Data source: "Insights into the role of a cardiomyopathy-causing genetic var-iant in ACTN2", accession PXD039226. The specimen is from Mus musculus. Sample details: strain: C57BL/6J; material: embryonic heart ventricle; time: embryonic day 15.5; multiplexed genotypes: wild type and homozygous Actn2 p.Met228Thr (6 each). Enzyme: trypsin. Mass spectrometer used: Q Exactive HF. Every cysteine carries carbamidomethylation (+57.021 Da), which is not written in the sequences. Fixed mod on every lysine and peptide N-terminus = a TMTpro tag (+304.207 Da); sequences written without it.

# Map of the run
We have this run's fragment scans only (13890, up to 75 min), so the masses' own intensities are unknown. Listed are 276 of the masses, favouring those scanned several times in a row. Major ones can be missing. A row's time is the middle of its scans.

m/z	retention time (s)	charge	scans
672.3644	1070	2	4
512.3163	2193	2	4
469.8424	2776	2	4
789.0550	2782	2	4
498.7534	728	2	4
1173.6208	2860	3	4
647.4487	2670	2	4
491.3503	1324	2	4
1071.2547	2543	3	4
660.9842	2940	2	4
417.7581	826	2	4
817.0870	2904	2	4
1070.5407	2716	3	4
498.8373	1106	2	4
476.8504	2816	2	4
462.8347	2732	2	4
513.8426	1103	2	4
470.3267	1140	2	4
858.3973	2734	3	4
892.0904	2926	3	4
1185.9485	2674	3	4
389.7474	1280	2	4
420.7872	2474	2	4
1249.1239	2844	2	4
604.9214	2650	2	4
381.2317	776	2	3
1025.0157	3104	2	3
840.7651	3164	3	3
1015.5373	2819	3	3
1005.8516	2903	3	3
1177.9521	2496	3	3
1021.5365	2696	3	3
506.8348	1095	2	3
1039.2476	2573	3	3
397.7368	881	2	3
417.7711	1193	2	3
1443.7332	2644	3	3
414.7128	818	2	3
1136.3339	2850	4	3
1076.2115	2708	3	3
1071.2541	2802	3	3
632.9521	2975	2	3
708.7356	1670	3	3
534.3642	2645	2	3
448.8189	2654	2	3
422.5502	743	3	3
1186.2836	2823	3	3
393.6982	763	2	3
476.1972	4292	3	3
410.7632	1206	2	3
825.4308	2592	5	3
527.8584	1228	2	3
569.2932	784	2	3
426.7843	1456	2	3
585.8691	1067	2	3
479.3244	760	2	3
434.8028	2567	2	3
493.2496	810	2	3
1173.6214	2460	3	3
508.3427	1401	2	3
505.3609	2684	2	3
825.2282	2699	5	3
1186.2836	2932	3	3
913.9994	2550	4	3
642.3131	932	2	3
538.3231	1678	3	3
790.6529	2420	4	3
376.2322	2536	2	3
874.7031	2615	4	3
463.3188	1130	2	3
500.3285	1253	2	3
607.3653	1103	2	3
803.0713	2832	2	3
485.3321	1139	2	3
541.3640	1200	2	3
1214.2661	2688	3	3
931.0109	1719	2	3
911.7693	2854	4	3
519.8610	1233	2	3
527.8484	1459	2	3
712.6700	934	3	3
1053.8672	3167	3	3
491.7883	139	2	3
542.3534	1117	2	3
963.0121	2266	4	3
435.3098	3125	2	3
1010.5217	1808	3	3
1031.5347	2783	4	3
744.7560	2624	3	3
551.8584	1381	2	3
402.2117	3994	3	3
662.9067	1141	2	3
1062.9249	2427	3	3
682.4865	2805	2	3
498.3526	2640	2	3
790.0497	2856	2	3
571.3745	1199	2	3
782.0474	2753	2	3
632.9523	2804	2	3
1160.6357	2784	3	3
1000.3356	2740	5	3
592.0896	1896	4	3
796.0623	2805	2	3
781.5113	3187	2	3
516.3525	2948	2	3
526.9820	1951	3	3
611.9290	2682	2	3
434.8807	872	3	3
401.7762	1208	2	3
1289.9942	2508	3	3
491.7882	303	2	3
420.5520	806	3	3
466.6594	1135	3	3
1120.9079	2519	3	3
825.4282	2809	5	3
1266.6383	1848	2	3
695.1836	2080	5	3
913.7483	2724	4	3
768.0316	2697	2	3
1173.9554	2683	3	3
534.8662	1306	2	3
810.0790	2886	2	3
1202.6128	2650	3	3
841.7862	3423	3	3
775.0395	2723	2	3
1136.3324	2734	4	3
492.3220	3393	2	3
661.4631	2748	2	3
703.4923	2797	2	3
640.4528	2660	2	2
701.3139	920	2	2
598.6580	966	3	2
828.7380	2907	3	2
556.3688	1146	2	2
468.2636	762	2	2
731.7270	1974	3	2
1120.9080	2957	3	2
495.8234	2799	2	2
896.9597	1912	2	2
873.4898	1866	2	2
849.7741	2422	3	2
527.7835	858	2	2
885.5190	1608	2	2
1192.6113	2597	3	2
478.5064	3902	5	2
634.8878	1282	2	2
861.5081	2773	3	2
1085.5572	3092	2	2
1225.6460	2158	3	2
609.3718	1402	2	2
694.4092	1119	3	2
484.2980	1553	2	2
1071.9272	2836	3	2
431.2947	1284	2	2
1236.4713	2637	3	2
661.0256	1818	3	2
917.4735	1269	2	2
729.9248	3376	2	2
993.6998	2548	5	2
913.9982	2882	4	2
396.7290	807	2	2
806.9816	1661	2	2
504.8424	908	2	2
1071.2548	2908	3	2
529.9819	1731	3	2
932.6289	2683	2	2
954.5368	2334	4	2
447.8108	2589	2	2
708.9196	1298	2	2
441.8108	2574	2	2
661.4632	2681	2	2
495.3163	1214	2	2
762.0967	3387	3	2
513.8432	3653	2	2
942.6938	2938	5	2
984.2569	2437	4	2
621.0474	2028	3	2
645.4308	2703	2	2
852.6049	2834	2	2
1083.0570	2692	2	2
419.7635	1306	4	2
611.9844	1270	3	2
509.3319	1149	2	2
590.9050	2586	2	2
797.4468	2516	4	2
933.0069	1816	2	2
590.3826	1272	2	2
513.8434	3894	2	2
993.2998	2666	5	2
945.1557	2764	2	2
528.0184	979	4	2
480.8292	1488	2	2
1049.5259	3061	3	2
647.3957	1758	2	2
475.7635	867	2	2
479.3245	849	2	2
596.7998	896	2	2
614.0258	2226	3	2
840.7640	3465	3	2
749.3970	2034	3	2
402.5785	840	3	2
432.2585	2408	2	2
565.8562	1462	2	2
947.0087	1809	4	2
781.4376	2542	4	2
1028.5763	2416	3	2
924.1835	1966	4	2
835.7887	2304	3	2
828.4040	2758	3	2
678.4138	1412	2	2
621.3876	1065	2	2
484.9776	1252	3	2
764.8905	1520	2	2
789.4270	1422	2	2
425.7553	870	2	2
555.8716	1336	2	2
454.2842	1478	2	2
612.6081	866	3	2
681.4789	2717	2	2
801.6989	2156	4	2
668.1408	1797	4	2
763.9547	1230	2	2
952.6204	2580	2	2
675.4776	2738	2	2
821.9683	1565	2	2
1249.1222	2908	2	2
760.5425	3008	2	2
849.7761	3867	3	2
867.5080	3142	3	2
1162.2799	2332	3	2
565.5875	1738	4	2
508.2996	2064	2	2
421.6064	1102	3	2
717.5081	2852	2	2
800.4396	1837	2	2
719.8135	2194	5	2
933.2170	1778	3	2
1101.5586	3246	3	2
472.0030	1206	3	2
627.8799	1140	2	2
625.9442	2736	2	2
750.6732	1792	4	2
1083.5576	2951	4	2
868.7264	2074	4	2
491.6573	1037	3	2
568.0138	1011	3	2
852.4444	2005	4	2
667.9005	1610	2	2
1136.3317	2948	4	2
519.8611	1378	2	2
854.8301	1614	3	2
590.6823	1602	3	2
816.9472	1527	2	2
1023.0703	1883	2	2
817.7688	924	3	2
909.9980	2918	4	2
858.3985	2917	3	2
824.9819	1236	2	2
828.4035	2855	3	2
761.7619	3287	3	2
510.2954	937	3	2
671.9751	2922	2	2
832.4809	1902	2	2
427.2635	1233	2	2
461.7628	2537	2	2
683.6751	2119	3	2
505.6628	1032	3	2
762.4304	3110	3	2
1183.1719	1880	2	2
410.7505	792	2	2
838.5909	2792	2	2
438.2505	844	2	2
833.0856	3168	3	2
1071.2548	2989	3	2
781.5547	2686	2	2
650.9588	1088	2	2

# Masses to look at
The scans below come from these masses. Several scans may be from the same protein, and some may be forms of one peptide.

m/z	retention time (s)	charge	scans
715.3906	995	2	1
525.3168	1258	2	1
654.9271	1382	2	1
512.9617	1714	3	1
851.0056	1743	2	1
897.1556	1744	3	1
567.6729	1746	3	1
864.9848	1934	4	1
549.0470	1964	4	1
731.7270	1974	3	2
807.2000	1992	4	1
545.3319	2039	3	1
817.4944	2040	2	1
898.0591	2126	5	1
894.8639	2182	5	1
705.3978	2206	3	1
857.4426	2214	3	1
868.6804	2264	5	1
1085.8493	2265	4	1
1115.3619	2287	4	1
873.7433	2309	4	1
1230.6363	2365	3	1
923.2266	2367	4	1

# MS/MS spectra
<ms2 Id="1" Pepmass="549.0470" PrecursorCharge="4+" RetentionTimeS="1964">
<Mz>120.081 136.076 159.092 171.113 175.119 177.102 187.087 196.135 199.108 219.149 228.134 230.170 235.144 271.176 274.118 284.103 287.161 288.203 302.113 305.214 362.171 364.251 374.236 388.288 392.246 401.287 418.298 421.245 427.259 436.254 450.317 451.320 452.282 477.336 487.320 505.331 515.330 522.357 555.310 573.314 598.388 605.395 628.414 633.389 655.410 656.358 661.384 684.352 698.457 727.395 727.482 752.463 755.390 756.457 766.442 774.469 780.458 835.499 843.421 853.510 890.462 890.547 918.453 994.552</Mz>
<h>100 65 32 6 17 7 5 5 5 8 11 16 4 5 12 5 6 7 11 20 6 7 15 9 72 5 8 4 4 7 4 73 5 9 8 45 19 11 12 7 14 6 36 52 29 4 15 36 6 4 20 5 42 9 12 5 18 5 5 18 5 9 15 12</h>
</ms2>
Fragment ions: 120.08: immonium F; 159.09: immonium W; 171.11: int(PT-CO); 199.11: int(PT); 274.12: int(DW-CO); 302.11: int(DW); 305.21: intact tag; 362.17: int(FVD); 364.25: a1; 392.25: b1; 427.26: y5 2+; 451.32: y1; 477.34: a2; 487.32: b2-H2O; 505.33: b2; 598.39: y2; 605.40: a3; 633.39: b3; 655.41: y3; 752.46: a4; 756.46: y4; 780.46: b4; 835.50: y5-H2O; 853.51: y5; 994.55: b6
Candidates:
* SIQFVDWCPTGFK | very high
Source protein: Tubulin alpha-1B chain (Tuba1b, P05213) (or a close relative)

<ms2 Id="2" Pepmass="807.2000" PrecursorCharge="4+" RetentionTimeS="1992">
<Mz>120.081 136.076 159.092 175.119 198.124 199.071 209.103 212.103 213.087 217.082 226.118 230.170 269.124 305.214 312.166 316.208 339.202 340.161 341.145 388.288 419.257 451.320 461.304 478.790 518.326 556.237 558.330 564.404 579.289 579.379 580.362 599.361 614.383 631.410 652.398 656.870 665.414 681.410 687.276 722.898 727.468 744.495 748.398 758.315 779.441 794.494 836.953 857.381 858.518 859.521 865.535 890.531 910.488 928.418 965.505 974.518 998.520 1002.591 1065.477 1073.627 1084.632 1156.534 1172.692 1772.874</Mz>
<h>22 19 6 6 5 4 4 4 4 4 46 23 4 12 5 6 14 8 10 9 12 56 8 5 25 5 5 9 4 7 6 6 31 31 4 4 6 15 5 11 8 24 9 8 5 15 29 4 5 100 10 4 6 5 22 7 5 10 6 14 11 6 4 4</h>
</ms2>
Fragment ions: 198.12: int(PQ-CO); 199.07: int(SE-H2O); 209.10: int(AH); 212.10: int(PGG); 213.09: int(DP); 217.08: int(SE); 226.12: int(PQ); 269.12: int(PGGG); 305.21: intact tag; 339.20: int(PQL); 340.16: int(PGGGA); 341.15: int(DPQ); 419.26: b1; 451.32: y1; 518.33: b2; 580.36: y2; 614.38: b3-NH3; 631.41: b3; 681.41: y3; 727.47: b4-NH3; 744.50: b4; 794.49: y4; 859.52: b5; 865.54: y5; 965.51: y17 2+; 1002.59: y6; 1073.63: y7; 1084.63: b7; 1172.69: y8
Candidates:
* NVLLDPQLVPGGGASEMAVAHALTEK | very high
Source protein: T-complex protein 1 subunit gamma (Cct3, P80318)

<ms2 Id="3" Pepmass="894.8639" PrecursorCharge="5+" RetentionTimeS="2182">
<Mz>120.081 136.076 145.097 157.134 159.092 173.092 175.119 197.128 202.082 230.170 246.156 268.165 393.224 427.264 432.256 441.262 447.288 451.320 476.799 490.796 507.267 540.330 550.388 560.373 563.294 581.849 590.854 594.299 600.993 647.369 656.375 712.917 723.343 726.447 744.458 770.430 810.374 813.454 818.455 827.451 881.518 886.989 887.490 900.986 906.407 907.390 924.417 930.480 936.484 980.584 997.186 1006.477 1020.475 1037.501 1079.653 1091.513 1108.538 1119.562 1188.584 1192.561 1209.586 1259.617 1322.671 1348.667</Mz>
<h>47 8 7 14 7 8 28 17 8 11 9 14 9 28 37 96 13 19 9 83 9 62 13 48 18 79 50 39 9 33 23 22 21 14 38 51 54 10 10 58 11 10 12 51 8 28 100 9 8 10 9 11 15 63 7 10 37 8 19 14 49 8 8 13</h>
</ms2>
Fragment ions: 120.08: immonium F; 145.10: int(TA-CO); 173.09: int(TA); 175.12: y1; 202.08: int(NS); 246.16: y2; 393.22: y3; 432.26: b6-H2O 2+; 441.26: b6 2+; 447.29: b2; 490.80: b7 2+; 507.27: y4; 540.33: b8 2+; 560.37: b3; 563.29: int(PTNLH); 581.85: b9-H2O 2+; 590.85: b9 2+; 594.30: y5; 647.37: b10-H2O 2+; 656.38: b10 2+; 712.92: b11 2+; 723.34: y6; 726.45: b5-H2O; 744.46: b5; 770.43: b12 2+; 810.37: y7; 827.45: b13 2+; 881.52: b6; 900.99: b14 2+; 906.41: y8-H2O; 907.39: y8-NH3; 924.42: y8; 980.58: b7; 1020.48: y9-NH3; 1037.50: y9; 1079.65: b8; 1091.51: y10-NH3; 1108.54: y10; 1192.56: y11-NH3; 1209.59: y11; 1322.67: y12
Candidates:
* AALPSHVVTMLDNFPTNLHPMSQLSAAITALNSESNFAR | very high
Source protein: Citrate synthase, mitochondrial (Cs, Q9CZU6)

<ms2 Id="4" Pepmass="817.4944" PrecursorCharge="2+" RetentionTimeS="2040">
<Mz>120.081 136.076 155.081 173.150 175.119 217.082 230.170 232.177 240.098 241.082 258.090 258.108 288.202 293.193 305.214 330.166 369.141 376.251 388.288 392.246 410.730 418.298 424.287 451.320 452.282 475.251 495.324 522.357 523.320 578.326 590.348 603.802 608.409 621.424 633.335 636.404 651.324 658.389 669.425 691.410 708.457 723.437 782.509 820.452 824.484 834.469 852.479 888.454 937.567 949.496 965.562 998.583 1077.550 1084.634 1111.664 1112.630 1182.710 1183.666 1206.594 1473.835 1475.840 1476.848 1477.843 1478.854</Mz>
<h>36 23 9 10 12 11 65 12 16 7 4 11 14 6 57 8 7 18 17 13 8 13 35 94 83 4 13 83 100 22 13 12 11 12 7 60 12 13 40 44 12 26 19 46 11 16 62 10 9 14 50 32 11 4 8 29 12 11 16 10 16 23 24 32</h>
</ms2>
Fragment ions: 120.08: immonium F; 217.08: int(SE); 305.21: intact tag; 330.17: int(ISE); 424.29: a1; 451.32: y1; 452.28: b1; 495.32: a2; 522.36: y2; 523.32: b2; 608.41: a3; 636.40: b3; 669.43: y3; 723.44: b4; 782.51: y4; 824.48: a5; 834.47: b5-H2O; 852.48: b5; 937.57: a6; 965.56: b6; 998.58: y6; 1084.63: a7; 1111.66: y7; 1112.63: b7; 1182.71: y8; 1183.67: b8
Candidates:
* FAISELFAK | very high
Source protein: Nucleolin (Ncl, P09405)

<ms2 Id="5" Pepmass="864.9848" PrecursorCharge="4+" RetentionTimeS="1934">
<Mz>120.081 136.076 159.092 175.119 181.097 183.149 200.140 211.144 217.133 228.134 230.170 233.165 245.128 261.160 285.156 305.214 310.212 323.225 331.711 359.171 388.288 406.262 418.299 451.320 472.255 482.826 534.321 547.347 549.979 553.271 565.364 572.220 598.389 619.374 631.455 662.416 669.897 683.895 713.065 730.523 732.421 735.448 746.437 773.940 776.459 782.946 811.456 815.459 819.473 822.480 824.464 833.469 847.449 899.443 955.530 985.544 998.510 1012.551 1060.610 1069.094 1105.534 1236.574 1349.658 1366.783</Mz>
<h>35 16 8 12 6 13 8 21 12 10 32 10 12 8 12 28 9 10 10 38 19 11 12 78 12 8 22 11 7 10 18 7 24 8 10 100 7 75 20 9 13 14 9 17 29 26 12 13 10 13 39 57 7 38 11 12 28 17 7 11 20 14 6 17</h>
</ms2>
Fragment ions: 120.08: immonium F; 200.14: int(NL-CO); 217.13: int(PF-CO); 228.13: int(NL); 233.17: int(LF-CO); 245.13: int(PF); 261.16: int(LF); 285.16: int(IGN); 305.21: intact tag; 331.71: y3 2+; 359.17: int(PFN); 451.32: y1; 472.26: int(PFNL); 482.83: b3 2+; 547.35: b4 2+; 565.36: y2; 619.37: b6 2+; 662.42: y3; 683.90: b7 2+; 732.42: b8 2+; 773.94: b9-H2O 2+; 776.46: y4; 782.95: b9 2+; 824.46: b10-H2O 2+; 833.47: b10 2+; 955.53: b12 2+; 1012.55: b13 2+; 1060.61: y7; 1069.09: b14 2+; 1366.78: b7
Candidates:
* QKVEGSEPTTPFNLFIGNLNPNK | very high
Source protein: Nucleolin (Ncl, P09405)
Likely co-fragmented peptide: TQPTDEEMLFIYSHFK (3+, m/z 865.45): 534.32: b2; 598.39: y2; 735.45: y3; 822.48: y4; 847.45: b5; 985.54: y5; 1105.53: b7; 1236.57: b8; 1349.66: b9

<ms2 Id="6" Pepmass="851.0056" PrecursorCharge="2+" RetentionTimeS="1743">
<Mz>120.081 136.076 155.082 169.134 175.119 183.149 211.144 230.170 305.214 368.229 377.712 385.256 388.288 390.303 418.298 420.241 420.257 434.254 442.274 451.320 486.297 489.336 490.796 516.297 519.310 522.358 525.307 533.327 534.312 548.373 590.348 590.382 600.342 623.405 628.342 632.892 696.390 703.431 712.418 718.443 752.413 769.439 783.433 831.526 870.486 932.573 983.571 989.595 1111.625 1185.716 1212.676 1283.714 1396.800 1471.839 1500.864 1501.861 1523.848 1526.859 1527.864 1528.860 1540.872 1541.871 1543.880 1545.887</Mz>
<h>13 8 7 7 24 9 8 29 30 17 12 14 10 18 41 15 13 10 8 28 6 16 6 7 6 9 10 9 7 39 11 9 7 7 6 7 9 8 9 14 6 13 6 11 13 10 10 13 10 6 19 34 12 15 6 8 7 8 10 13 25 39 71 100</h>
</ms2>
Fragment ions: 175.12: y1; 305.21: intact tag; 368.23: y3-NH3; 385.26: y3; 390.30: a1; 418.30: b1; 489.34: b2; 516.30: y4; 590.38: b3; 712.42: y6; 718.44: b4; 752.41: y7-NH3; 769.44: y7; 831.53: b5; 870.49: y8; 932.57: b6; 983.57: y9; 989.60: b7; 1111.63: y10; 1185.72: b9; 1212.68: y11; 1283.71: y12
Candidates:
* LATQLTGPVMPIR | very high
Source protein: Large ribosomal subunit protein eL13 (Rpl13, P47963)

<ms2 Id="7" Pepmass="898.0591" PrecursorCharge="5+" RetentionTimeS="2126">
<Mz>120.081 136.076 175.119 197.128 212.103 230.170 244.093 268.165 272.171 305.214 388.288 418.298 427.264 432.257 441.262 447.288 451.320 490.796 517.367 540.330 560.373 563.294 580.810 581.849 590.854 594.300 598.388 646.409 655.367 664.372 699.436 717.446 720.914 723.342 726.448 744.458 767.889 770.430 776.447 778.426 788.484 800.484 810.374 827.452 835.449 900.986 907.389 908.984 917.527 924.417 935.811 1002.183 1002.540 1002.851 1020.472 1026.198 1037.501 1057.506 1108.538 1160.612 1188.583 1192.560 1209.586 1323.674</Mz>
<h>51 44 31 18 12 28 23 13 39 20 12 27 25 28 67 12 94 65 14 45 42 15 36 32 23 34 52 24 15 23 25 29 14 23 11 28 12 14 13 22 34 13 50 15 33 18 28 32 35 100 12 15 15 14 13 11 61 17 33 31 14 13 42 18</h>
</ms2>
Relative to scan 3, the neutral mass is about 15.98 Da heavier. Recurring here: that scan's y1, y5, y6, y7, y8, y9, y10 and y11. Shifted by that mass, divided by the ion's charge: scan 3's b10 2+ to 664.37, b11 2+ to 720.91, b12 2+ to 778.43, b13 2+ to 835.45, b14 2+ to 908.98.
Fragment ions: 120.08: immonium F; 175.12: y1; 305.21: intact tag; 432.26: b6-H2O 2+; 441.26: b6 2+; 447.29: b2; 490.80: b7 2+; 540.33: b8 2+; 560.37: b3; 563.29: int(PTNLH); 581.85: b9-H2O 2+; 590.85: b9 2+; 594.30: y5; 655.37: b10-H2O 2+; 664.37: b10 2+; 720.91: b11 2+; 723.34: y6; 726.45: b5-H2O; 744.46: b5; 778.43: b12 2+; 810.37: y7; 835.45: b13 2+; 907.39: y8-NH3; 908.98: b14 2+; 924.42: y8; 1020.47: y9-NH3; 1037.50: y9; 1108.54: y10; 1192.56: y11-NH3; 1209.59: y11
Candidates:
* AALPSHVVTM(ox)LDNFPTNLHPMSQLSAAITALNSESNFAR | high
Source protein: Citrate synthase, mitochondrial (Cs, Q9CZU6)

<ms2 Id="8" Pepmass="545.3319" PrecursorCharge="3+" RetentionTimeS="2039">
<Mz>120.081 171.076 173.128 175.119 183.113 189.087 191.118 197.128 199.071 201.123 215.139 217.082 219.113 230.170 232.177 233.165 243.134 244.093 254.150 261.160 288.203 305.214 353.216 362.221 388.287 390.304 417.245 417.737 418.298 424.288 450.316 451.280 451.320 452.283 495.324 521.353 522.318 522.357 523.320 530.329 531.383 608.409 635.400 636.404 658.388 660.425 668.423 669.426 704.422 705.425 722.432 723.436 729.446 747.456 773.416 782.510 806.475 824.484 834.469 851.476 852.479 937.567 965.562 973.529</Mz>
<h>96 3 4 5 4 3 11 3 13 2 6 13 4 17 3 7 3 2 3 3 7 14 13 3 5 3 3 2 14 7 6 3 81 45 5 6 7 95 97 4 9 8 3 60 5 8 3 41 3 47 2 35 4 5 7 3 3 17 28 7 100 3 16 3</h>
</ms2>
Same neutral mass as scan 4, in a different charge state and at about the same time. Recurring here: that scan's b3, b4, b5, b6, y1, y2, y3 and y4.
Fragment ions: 120.08: immonium F; 173.13: int(IS-CO); 183.11: int(IS-H2O); 189.09: int(SE-CO); 191.12: int(FA-CO); 199.07: int(SE-H2O); 201.12: int(IS); 215.14: int(EL-CO); 217.08: int(SE); 219.11: int(FA); 233.17: int(LF-CO); 243.13: int(EL); 261.16: int(LF); 305.21: intact tag; 424.29: a1; 451.32: y1; 452.28: b1; 495.32: a2; 522.36: y2; 523.32: b2; 608.41: a3; 636.40: b3; 669.43: y3; 705.43: b4-H2O; 723.44: b4; 782.51: y4; 824.48: a5; 834.47: b5-H2O; 852.48: b5; 937.57: a6; 965.56: b6
Candidates:
* FAISELFAK | very high
Source protein: Nucleolin (Ncl, P09405)

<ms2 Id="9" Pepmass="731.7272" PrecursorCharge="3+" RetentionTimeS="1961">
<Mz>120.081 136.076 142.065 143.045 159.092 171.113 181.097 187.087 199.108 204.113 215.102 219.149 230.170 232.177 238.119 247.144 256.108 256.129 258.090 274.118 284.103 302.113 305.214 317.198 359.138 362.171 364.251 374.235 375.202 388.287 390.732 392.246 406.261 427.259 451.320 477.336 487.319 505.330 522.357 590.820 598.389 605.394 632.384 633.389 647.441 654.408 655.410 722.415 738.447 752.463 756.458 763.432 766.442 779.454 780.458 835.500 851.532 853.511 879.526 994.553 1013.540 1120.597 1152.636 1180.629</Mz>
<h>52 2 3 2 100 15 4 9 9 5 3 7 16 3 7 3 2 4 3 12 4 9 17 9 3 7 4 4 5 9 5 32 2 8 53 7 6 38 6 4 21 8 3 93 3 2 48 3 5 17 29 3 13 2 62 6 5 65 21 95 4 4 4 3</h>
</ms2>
The same neutral mass as scan 1, at another charge and at about the same time. Shared peaks include that scan's b4, b6, y1, y2, y3, y4, y5 and y5 2+.
Fragment ions: 120.08: immonium F; 159.09: immonium W; 171.11: int(PT-CO); 181.10: int(PT-H2O); 199.11: int(PT); 215.10: int(VD); 219.15: int(FV-CO); 238.12: int(PTG-H2O); 247.14: int(FV); 256.13: int(PTG); 258.09: int(CP); 274.12: int(DW-CO); 302.11: int(DW); 305.21: intact tag; 359.14: int(CPT); 362.17: int(FVD); 364.25: a1; 375.20: int(QFV); 392.25: b1; 427.26: y5 2+; 451.32: y1; 477.34: a2; 487.32: b2-H2O; 505.33: b2; 598.39: y2; 605.39: a3; 633.39: b3; 655.41: y3; 738.45: y4-H2O; 752.46: a4; 756.46: y4; 763.43: b4-NH3; 780.46: b4; 835.50: y5-H2O; 851.53: a5; 853.51: y5; 879.53: b5; 994.55: b6; 1013.54: y6; 1152.64: a7; 1180.63: b7
Candidates:
* SIQFVDWCPTGFK | very high
Source protein: Tubulin alpha-1B chain (Tuba1b, P05213) (or a close relative)

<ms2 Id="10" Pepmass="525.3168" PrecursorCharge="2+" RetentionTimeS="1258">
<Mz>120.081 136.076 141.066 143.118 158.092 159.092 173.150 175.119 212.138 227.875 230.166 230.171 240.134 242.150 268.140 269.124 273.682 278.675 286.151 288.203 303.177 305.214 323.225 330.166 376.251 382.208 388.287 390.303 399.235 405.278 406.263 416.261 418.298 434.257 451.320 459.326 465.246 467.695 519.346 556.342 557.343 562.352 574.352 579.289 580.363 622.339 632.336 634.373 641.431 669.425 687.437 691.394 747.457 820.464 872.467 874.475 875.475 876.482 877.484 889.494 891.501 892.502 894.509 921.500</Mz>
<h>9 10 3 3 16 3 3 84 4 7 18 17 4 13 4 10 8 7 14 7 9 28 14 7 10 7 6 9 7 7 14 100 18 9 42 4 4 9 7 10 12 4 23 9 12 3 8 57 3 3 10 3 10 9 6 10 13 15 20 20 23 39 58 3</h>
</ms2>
Fragment ions: 158.09: y1-NH3; 175.12: y1; 242.15: int(GAL); 288.20: y2; 305.21: intact tag; 399.24: y4-NH3; 406.26: a1; 416.26: y4; 434.26: b1; 634.37: b3; 691.39: b4
Candidates:
* EVTGALR | very low
* DLTLAGR | very low
Source protein: Olfactory receptor MOR283-7 (Or2ag19, Q9EPF5), if the peptide is right

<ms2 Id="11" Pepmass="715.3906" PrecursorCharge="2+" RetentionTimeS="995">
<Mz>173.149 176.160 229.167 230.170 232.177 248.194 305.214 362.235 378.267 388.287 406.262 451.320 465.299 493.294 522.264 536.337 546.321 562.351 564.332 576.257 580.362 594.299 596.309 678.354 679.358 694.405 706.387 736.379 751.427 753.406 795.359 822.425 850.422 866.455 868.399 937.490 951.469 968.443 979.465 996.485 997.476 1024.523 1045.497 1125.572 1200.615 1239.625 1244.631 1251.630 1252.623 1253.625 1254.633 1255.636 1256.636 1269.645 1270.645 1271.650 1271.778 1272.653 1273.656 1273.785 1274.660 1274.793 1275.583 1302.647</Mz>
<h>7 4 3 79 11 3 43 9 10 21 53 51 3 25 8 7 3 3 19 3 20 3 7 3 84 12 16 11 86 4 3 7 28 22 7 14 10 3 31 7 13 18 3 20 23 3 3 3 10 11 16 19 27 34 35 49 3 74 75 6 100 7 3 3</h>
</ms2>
Fragment ions: 305.21: intact tag; 378.27: a1; 406.26: b1; 451.32: y1; 465.30: a2; 493.29: b2; 536.34: a3; 546.32: b3-H2O; 562.35: y2-H2O; 564.33: b3; 580.36: y2; 679.36: b4; 694.41: y3; 706.39: prec-H2O 2+; 736.38: b5; 751.43: y4; 822.43: a6; 850.42: b6; 866.46: y5; 937.49: y6; 951.47: a7; 979.47: b7; 1024.52: y7
Candidates:
* TSADGNEK | very high
Source protein: 14-3-3 protein gamma (Ywhag, P61982)

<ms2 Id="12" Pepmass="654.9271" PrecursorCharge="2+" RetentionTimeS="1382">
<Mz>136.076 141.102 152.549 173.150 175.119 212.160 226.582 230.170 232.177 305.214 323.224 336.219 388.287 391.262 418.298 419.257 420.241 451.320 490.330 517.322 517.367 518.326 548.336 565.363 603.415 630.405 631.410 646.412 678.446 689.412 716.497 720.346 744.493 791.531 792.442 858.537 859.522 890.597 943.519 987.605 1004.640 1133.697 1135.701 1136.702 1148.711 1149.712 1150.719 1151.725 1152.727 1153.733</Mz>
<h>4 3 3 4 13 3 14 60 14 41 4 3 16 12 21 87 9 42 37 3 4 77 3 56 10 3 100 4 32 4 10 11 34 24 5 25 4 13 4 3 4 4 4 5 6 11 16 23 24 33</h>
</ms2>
Fragment ions: no ion series assigned
Candidates: unknown

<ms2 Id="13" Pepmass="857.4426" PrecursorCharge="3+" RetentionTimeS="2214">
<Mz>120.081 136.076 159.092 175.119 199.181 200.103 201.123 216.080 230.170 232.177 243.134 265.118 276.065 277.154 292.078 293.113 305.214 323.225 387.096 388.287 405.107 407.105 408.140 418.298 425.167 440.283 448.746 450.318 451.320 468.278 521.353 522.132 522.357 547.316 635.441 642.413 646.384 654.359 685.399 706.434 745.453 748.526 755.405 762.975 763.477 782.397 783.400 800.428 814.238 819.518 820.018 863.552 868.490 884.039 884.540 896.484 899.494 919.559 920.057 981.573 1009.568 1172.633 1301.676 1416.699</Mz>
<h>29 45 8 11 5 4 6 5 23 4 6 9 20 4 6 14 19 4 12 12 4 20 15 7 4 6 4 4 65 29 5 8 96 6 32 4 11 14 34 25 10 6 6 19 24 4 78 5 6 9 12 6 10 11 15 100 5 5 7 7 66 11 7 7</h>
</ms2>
Fragment ions: 136.08: immonium Y; 159.09: immonium W; 243.13: int(EL); 265.12: int(YE-CO); 276.07: int(DC); 277.15: int(IY); 292.08: int(CM); 293.11: int(YE); 305.21: intact tag; 387.10: int(EDC-H2O); 405.11: int(EDC); 407.11: int(DCM); 408.14: int(YED); 440.28: a1; 451.32: y1; 468.28: b1; 522.13: int(DCMD); 522.36: y2; 635.44: y3; 654.36: b2; 748.53: y4; 755.41: a3; 783.40: b3; 863.55: y5; 868.49: a4; 896.48: b4; 981.57: a5; 1009.57: b5; 1172.63: b6; 1301.68: b7; 1416.70: b8
Candidates:
* YWELIYEDCMDLIAK | very high
Source protein: Citrate synthase, mitochondrial (Cs, Q9CZU6)

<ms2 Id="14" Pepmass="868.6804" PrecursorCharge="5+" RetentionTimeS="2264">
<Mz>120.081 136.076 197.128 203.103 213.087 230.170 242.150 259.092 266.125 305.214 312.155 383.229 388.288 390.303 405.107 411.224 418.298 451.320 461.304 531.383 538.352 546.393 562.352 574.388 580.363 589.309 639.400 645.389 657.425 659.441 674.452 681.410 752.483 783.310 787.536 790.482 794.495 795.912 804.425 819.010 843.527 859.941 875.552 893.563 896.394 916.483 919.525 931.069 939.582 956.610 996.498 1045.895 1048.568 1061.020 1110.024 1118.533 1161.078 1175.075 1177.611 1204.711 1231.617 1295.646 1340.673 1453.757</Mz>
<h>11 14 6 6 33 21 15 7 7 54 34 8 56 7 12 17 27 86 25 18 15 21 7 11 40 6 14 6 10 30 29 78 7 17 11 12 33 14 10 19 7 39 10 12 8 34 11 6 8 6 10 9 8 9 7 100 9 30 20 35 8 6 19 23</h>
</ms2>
Fragment ions: 136.08: immonium Y; 213.09: int(PD); 242.15: int(LQ); 259.09: int(EE); 266.13: int(HQ); 305.21: intact tag; 312.16: int(PDV); 390.30: a1; 405.11: int(CED); 411.22: int(PDVV); 418.30: b1; 451.32: y1; 531.38: b2; 546.39: int(LK); 562.35: y2-H2O; 580.36: y2; 645.39: int(KPD); 659.44: b3; 674.45: int(QLK); 681.41: y3; 787.54: int(IQLK); 790.48: b4; 794.50: y4; 795.91: b10 2+; 819.01: y9 2+; 859.94: b11 2+; 875.55: y10 2+; 893.56: y5; 916.48: b12 2+; 919.53: b5; 931.07: y11-NH3 2+; 939.58: y11 2+; 996.50: b13 2+; 1045.90: b20 3+; 1048.57: b6; 1061.02: b14 2+; 1110.02: b15-NH3 2+; 1118.53: b15 2+; 1175.08: b16 2+; 1177.61: b7; 1204.71: y8; 1231.62: b17 2+; 1295.65: b18 2+; 1340.67: b8; 1453.76: b9
Candidates:
* ILQMEEEYIHQLCEDIIQLKPDVVITEK | very high
Source protein: T-complex protein 1 subunit gamma (Cct3, P80318)

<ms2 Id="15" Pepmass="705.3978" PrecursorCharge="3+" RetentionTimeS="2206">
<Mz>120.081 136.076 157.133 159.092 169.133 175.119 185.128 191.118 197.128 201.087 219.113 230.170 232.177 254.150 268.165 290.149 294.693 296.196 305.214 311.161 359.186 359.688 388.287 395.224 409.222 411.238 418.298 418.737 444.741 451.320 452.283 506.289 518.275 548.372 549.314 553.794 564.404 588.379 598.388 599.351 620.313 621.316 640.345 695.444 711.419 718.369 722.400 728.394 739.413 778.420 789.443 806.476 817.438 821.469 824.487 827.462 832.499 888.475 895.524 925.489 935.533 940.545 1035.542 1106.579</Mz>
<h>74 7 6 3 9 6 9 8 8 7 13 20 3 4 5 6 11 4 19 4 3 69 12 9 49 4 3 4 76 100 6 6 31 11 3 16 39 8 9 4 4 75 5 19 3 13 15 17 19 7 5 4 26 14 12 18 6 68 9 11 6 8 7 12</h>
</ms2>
Fragment ions: 120.08: immonium F; 157.13: int(AL-CO); 169.13: int(PV-CO); 185.13: int(AL); 191.12: int(AF-CO); 197.13: int(PV); 201.09: int(AE); 219.11: int(AF); 268.17: int(PVA); 290.15: int(AFA); 305.21: intact tag; 451.32: y1; 506.29: b2; 564.40: y2; 621.32: b3; 695.44: y3; 718.37: b4; 789.44: a5; 806.48: y4-H2O; 817.44: b5; 824.49: y4; 888.48: b6; 895.52: y5; 1035.54: b7; 1106.58: b8
Candidates:
* SNDPVAFALAEMLK | very high
Source protein: Tropomodulin-1 (Tmod1, P49813)
Likely co-fragmented peptide: FFEVILIDPFHK (3+, m/z 705.08): 588.38: y2; 599.35: b2; 728.39: b3; 827.46: b4; 832.50: y4; 940.55: b5

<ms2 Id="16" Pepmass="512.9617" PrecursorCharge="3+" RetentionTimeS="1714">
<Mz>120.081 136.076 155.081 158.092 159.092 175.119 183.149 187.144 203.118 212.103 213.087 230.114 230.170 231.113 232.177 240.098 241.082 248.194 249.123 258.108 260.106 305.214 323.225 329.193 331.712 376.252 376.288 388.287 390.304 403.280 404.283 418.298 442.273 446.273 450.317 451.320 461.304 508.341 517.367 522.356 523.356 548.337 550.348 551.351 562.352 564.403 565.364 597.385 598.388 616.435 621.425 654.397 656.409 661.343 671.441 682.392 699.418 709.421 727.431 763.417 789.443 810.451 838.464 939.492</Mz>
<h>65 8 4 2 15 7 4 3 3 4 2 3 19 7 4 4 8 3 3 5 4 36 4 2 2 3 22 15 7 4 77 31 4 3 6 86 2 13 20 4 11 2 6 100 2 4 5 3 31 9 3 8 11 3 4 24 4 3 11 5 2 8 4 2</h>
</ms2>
Fragment ions: 120.08: immonium F; 230.11: int(QE-CO); 240.10: int(QE-H2O); 258.11: int(QE); 260.11: int(MQ); 305.21: intact tag; 376.29: a1; 404.28: b1; 451.32: y1; 523.36: a2; 551.35: b2; 598.39: y2; 654.40: a3; 682.39: b3; 709.42: y3-H2O; 727.43: y3; 810.45: b4; 838.46: y4-NH3; 939.49: b5
Candidates:
* VFMQEFK | very high
Source protein: Actin-related protein 2/3 complex subunit 2 (Arpc2, Q9CVB6)

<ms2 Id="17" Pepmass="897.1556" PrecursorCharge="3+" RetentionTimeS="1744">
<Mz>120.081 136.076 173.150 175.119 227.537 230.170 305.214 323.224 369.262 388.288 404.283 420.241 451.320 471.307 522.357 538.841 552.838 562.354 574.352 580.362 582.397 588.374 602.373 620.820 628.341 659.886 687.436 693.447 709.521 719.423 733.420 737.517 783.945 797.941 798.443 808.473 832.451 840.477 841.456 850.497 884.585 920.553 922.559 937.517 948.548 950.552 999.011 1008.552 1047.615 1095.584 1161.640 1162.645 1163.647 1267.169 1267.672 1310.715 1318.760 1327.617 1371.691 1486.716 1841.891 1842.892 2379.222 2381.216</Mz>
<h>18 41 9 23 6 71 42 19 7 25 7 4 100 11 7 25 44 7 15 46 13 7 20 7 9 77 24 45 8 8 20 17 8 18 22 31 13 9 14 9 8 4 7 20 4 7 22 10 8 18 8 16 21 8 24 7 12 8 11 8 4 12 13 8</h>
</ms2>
Fragment ions: 120.08: immonium F; 136.08: immonium Y; 305.21: intact tag; 369.26: b1 2+; 451.32: y1; 471.31: b3 2+; 552.84: b4 2+; 562.35: y2-H2O; 580.36: y2; 602.37: b5 2+; 659.89: b6 2+; 693.45: y3; 709.52: a1; 733.42: b7 2+; 737.52: b1; 797.94: b8 2+; 798.44: b8 2+ isotope; 808.47: y4; 832.45: b9-H2O 2+; 841.46: b9 2+; 884.59: b2; 937.52: y5; 999.01: b12 2+; 1008.55: y6; 1095.58: y7; 1318.76: b6; 1371.69: y9; 1486.72: y10
Candidates:
* KFGYVDFESAEDLEK | very high
Source protein: Nucleolin (Ncl, P09405)

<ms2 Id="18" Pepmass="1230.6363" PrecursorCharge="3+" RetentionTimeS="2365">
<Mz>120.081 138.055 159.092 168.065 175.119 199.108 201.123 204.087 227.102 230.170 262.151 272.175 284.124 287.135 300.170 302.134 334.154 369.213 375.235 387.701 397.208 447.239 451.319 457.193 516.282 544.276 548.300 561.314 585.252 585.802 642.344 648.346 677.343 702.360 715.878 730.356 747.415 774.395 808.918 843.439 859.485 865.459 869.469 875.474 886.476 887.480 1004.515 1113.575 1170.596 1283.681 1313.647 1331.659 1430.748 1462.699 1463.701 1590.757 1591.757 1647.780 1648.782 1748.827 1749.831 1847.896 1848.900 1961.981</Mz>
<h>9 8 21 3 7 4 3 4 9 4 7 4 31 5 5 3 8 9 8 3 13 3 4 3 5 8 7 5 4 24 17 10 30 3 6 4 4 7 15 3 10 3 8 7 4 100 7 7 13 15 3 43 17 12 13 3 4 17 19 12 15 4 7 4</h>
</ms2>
Fragment ions: 120.08: immonium F; 159.09: immonium W; 175.12: y1; 199.11: int(PT); 201.12: int(VT); 227.10: int(EP); 262.15: y2; 272.18: int(WL-CO); 284.12: int(PEG); 287.14: int(TGQ); 300.17: int(WL); 334.15: int(FW); 375.24: y3; 397.21: int(LPEG); 447.24: int(LFW); 457.19: int(PTEE); 544.28: int(PEGLF); 548.30: b3; 561.31: y4; 585.25: int(PTEEQ); 648.35: y5; 677.34: b4; 730.36: int(PEGLFW); 747.42: y6; 774.40: b5; 859.49: a6; 869.47: b6-H2O; 875.47: y7; 887.48: b6; 1004.52: y8; 1113.58: b8; 1170.60: b9; 1283.68: b10; 1313.65: y11-H2O; 1331.66: y11; 1430.75: b11; 1462.70: y12; 1463.70: y12 isotope; 1590.76: y13; 1591.76: y13 isotope; 1647.78: y14; 1648.78: y14 isotope; 1748.83: y15; 1749.83: y15 isotope; 1847.90: y16; 1848.90: y16 isotope
Candidates:
* GGEEPLPEGLFWLLVTGQMPTEEQVSWLSR | very high
Source protein: Citrate synthase, mitochondrial (Cs, Q9CZU6)

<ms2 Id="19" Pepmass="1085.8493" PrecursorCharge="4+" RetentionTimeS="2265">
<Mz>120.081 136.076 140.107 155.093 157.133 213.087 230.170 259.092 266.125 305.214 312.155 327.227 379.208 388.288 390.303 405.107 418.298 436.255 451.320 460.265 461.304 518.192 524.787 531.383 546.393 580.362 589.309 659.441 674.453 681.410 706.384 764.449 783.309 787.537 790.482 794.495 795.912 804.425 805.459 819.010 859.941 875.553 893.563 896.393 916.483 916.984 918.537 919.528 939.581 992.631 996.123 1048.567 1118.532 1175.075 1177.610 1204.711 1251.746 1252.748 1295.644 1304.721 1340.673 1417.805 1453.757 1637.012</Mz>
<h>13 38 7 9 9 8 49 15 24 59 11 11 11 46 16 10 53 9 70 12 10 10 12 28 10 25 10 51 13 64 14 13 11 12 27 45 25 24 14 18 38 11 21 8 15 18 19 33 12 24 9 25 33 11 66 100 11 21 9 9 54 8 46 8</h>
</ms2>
Fragment ions: 136.08: immonium Y; 213.09: int(PD); 259.09: int(EE); 266.13: int(HQ); 305.21: intact tag; 312.16: int(PDV); 379.21: int(IHQ); 390.30: a1; 405.11: int(CED); 418.30: b1; 451.32: y1; 518.19: int(QMEE); 531.38: b2; 546.39: int(LK); 580.36: y2; 659.44: b3; 674.45: int(QLK); 681.41: y3; 787.54: int(IQLK); 790.48: b4; 794.50: y4; 795.91: b10 2+; 819.01: y9 2+; 859.94: b11 2+; 875.55: y10 2+; 893.56: y5; 916.48: b12 2+; 916.98: b12 2+ isotope; 919.53: b5; 939.58: y11 2+; 992.63: y6; 996.12: y12 2+; 1048.57: b6; 1118.53: b15 2+; 1175.08: b16 2+; 1177.61: b7; 1204.71: y8; 1295.64: b18 2+; 1340.67: b8; 1453.76: b9; 1637.01: y9
Candidates:
* ILQMEEEYIHQLCEDIIQLKPDVVITEK as its M+1 isotope | very high
Source protein: T-complex protein 1 subunit gamma (Cct3, P80318)

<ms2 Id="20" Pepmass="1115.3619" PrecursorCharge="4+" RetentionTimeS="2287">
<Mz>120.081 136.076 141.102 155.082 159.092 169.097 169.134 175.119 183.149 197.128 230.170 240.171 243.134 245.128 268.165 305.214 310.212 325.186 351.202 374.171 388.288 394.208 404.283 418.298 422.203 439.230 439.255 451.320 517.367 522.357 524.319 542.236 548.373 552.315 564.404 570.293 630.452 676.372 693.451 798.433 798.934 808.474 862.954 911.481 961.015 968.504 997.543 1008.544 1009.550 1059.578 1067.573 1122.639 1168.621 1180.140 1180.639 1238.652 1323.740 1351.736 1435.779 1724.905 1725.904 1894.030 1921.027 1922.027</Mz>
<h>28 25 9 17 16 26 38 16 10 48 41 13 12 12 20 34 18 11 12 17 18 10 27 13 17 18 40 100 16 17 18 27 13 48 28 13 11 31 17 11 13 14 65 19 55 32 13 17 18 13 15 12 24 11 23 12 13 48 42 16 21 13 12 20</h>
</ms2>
Fragment ions: 120.08: immonium F; 141.10: int(PA-CO); 155.08: int(PG); 169.10: int(PA); 169.13: int(PV-CO); 197.13: int(PV); 243.13: int(LE); 245.13: int(PF); 268.17: int(IPG); 305.21: intact tag; 310.21: int(VLP); 325.19: int(NLP); 374.17: int(PFE); 439.23: int(PGIGN); 439.26: int(PVLE); 451.32: y1; 552.32: int(PGIGNL); 564.40: y2; 570.29: b7 2+; 676.37: b9 2+; 693.45: y3; 798.43: b11 2+; 798.93: b11 2+ isotope; 808.47: y4; 862.95: b12 2+; 911.48: b13 2+; 961.02: b14 2+; 968.50: y5; 1008.54: b6; 1009.55: b15 2+; 1067.57: y6; 1168.62: y7; 1180.14: b18 2+; 1180.64: b18 2+ isotope; 1238.65: b8; 1323.74: a9; 1351.74: b9; 1435.78: y10; 1724.91: b12; 1725.90: b12 isotope; 1921.03: b14; 1922.03: b14 isotope
Candidates:
* FGIRDDMVLPFEPVPVLEIPGIGNLPAVTVCDELK | very high
Source protein: Leucine--tRNA ligase, cytoplasmic (Lars1, Q8BMJ2)

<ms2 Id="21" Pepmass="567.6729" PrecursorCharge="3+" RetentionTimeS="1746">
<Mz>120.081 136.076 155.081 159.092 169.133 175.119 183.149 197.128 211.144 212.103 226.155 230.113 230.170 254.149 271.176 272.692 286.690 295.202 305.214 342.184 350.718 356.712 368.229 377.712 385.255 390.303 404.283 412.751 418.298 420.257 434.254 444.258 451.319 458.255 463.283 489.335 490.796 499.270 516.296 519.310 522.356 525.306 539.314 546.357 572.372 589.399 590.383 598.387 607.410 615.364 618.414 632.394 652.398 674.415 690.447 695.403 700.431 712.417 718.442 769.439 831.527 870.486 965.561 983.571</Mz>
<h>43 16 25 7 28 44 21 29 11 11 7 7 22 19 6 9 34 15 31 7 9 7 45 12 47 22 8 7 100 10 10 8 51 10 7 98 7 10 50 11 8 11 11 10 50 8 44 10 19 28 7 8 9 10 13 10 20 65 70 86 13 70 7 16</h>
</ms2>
Same neutral mass as scan 6, in a different charge state and at about the same time. Shared peaks include that scan's b5, y1, y3, y4, y6, y7, y8 and y9.
Fragment ions: 155.08: int(GP); 169.13: int(PV-CO); 175.12: y1; 183.15: int(PI-CO); 197.13: int(PV); 211.14: int(PI); 212.10: int(TQ-H2O); 230.11: int(TQ); 254.15: int(GPV); 271.18: y2-NH3; 305.21: intact tag; 342.18: int(MPI); 356.71: y6 2+; 368.23: y3-NH3; 385.26: y3; 390.30: a1; 418.30: b1; 489.34: b2; 499.27: y4-NH3; 516.30: y4; 572.37: b3-H2O; 590.38: b3; 615.36: y5; 690.45: a4; 700.43: b4-H2O; 712.42: y6; 718.44: b4; 769.44: y7; 831.53: b5; 870.49: y8; 965.56: y9-H2O; 983.57: y9
Candidates:
* LATQLTGPVMPIR | very high
Source protein: Large ribosomal subunit protein eL13 (Rpl13, P47963)

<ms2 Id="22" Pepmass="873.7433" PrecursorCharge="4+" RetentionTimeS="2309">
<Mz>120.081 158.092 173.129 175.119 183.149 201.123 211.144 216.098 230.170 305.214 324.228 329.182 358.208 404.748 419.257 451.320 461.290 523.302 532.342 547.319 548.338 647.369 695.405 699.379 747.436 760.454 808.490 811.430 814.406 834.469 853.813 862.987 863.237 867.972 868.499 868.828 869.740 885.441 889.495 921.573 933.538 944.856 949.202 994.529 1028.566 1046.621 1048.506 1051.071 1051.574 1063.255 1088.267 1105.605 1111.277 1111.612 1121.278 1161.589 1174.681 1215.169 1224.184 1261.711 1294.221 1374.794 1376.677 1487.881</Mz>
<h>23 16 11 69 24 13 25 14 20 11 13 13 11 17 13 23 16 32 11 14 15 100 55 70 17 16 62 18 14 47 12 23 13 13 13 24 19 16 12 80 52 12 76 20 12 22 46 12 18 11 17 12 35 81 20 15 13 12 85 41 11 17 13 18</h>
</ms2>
Fragment ions: 158.09: y1-NH3; 173.13: int(IS-CO); 175.12: y1; 201.12: int(IS); 216.10: int(TN); 305.21: intact tag; 329.18: int(TNL); 358.21: y3-NH3; 419.26: b1; 523.30: b6 2+; 532.34: b2; 547.32: y5; 647.37: b3; 747.44: y7; 760.45: b4; 811.43: b11 2+; 834.47: y8; 853.81: b19 3+; 867.97: b12 2+; 868.50: y23 3+; 868.83: y23 3+ isotope; 889.50: b5; 933.54: y9; 944.86: b22 3+; 949.20: y25 3+; 994.53: b14-NH3 2+; 1028.57: b6-NH3; 1046.62: y10; 1051.07: b15-NH3 2+; 1051.57: b15-NH3 2+ isotope; 1174.68: y11; 1215.17: b18-NH3 2+; 1224.18: y22 2+; 1261.71: y12; 1374.79: y13; 1487.88: y14
Candidates:
* NLDIERPTYTNLNRLISQIVSSITASLR | very high
Source protein: Tubulin alpha-1B chain (Tuba1b, P05213) (or a close relative)

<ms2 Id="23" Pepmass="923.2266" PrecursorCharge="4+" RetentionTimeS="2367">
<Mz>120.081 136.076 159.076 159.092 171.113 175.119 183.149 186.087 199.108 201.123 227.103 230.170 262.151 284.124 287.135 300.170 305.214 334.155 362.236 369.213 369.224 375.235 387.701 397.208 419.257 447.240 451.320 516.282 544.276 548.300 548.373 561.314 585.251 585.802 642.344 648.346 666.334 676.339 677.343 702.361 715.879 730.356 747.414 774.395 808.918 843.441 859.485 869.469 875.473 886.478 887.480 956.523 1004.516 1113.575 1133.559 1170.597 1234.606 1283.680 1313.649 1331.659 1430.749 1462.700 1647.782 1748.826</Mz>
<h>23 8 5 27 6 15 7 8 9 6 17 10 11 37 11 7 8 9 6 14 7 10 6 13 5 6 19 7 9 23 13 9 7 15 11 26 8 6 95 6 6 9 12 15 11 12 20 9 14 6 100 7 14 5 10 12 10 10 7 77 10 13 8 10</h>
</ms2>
Same neutral mass as scan 18, at another charge and at about the same time. Recurring here: that scan's y5, y6, y7, y8, y11, y12, y14 and y15.
Fragment ions: 120.08: immonium F; 159.08: int(TG); 159.09: immonium W; 171.11: int(GL); 175.12: y1; 186.09: int(GQ); 199.11: int(PT); 201.12: int(VT); 227.10: int(EP); 262.15: y2; 284.12: int(PEG); 287.14: int(TGQ); 300.17: int(WL); 305.21: intact tag; 334.16: int(FW); 362.24: b1; 375.24: y3; 397.21: int(LPEG); 419.26: b2; 447.24: int(LFW); 544.28: int(PEGLF); 548.30: b3; 561.31: y4; 585.25: int(PTEEQ); 648.35: y5; 666.33: y11 2+; 677.34: b4; 730.36: int(PEGLFW); 747.41: y6; 774.40: b5; 859.49: a6; 869.47: b6-H2O; 875.47: y7; 887.48: b6; 1004.52: y8; 1113.58: b8; 1133.56: y9; 1170.60: b9; 1234.61: y10; 1283.68: b10; 1313.65: y11-H2O; 1331.66: y11; 1430.75: b11; 1462.70: y12; 1647.78: y14; 1748.83: y15
Candidates:
* GGEEPLPEGLFWLLVTGQMPTEEQVSWLSR | very high
Source protein: Citrate synthase, mitochondrial (Cs, Q9CZU6)

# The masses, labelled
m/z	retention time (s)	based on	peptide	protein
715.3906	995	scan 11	TSADGNEK	Ywhag
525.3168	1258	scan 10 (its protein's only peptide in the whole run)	EVTGALR (only a guess)	Or2ag19, if the peptide is right (rests on one peptide)
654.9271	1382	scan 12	unassigned	-
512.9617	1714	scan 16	VFMQEFK	Arpc2
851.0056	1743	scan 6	LATQLTGPVMPIR	Rpl13
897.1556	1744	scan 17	KFGYVDFESAEDLEK	Ncl
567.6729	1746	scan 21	LATQLTGPVMPIR	Rpl13
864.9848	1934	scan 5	QKVEGSEPTTPFNLFIGNLNPNK	Ncl
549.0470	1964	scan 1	SIQFVDWCPTGFK	Tuba1b (or a close relative)
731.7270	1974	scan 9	SIQFVDWCPTGFK	Tuba1b (or a close relative)
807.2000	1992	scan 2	NVLLDPQLVPGGGASEMAVAHALTEK	Cct3
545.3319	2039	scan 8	FAISELFAK	Ncl
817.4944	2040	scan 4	FAISELFAK	Ncl
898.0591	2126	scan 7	AALPSHVVTM(ox)LDNFPTNLHPMSQLSAAITALNSESNFAR	Cs
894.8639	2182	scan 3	AALPSHVVTMLDNFPTNLHPMSQLSAAITALNSESNFAR	Cs
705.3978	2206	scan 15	SNDPVAFALAEMLK	Tmod1
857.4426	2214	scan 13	YWELIYEDCMDLIAK	Cs
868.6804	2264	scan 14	ILQMEEEYIHQLCEDIIQLKPDVVITEK	Cct3
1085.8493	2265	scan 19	ILQMEEEYIHQLCEDIIQLKPDVVITEK as its M+1 isotope	Cct3
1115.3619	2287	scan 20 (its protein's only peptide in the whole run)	FGIRDDMVLPFEPVPVLEIPGIGNLPAVTVCDELK	Lars1 (rests on one peptide)
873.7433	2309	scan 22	NLDIERPTYTNLNRLISQIVSSITASLR	Tuba1b (or a close relative)
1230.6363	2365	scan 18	GGEEPLPEGLFWLLVTGQMPTEEQVSWLSR	Cs
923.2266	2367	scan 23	GGEEPLPEGLFWLLVTGQMPTEEQVSWLSR	Cs

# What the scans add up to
- Scans 1, 9 and 22: 2 peptides of Tubulin alpha-1B chain (Tuba1b, P05213). These scans cover residues 216-243 and 340-352 of its 451 residues. Each could also come from a close relative.
- Scans 2, 14 and 19: 2 peptides of T-complex protein 1 subunit gamma (Cct3, P80318). These scans cover residues 267-294 and 400-425 of its 545 residues.
- Scans 3, 7, 13, 18 and 23: 3 peptides of Citrate synthase, mitochondrial (Cs, Q9CZU6). These scans cover residues 110-139, 145-183 and 194-208 of its 464 residues.
- Scans 4, 5, 8 and 17: 3 peptides of Nucleolin (Ncl, P09405). These scans cover residues 298-320, 327-335 and 350-364 of its 707 residues.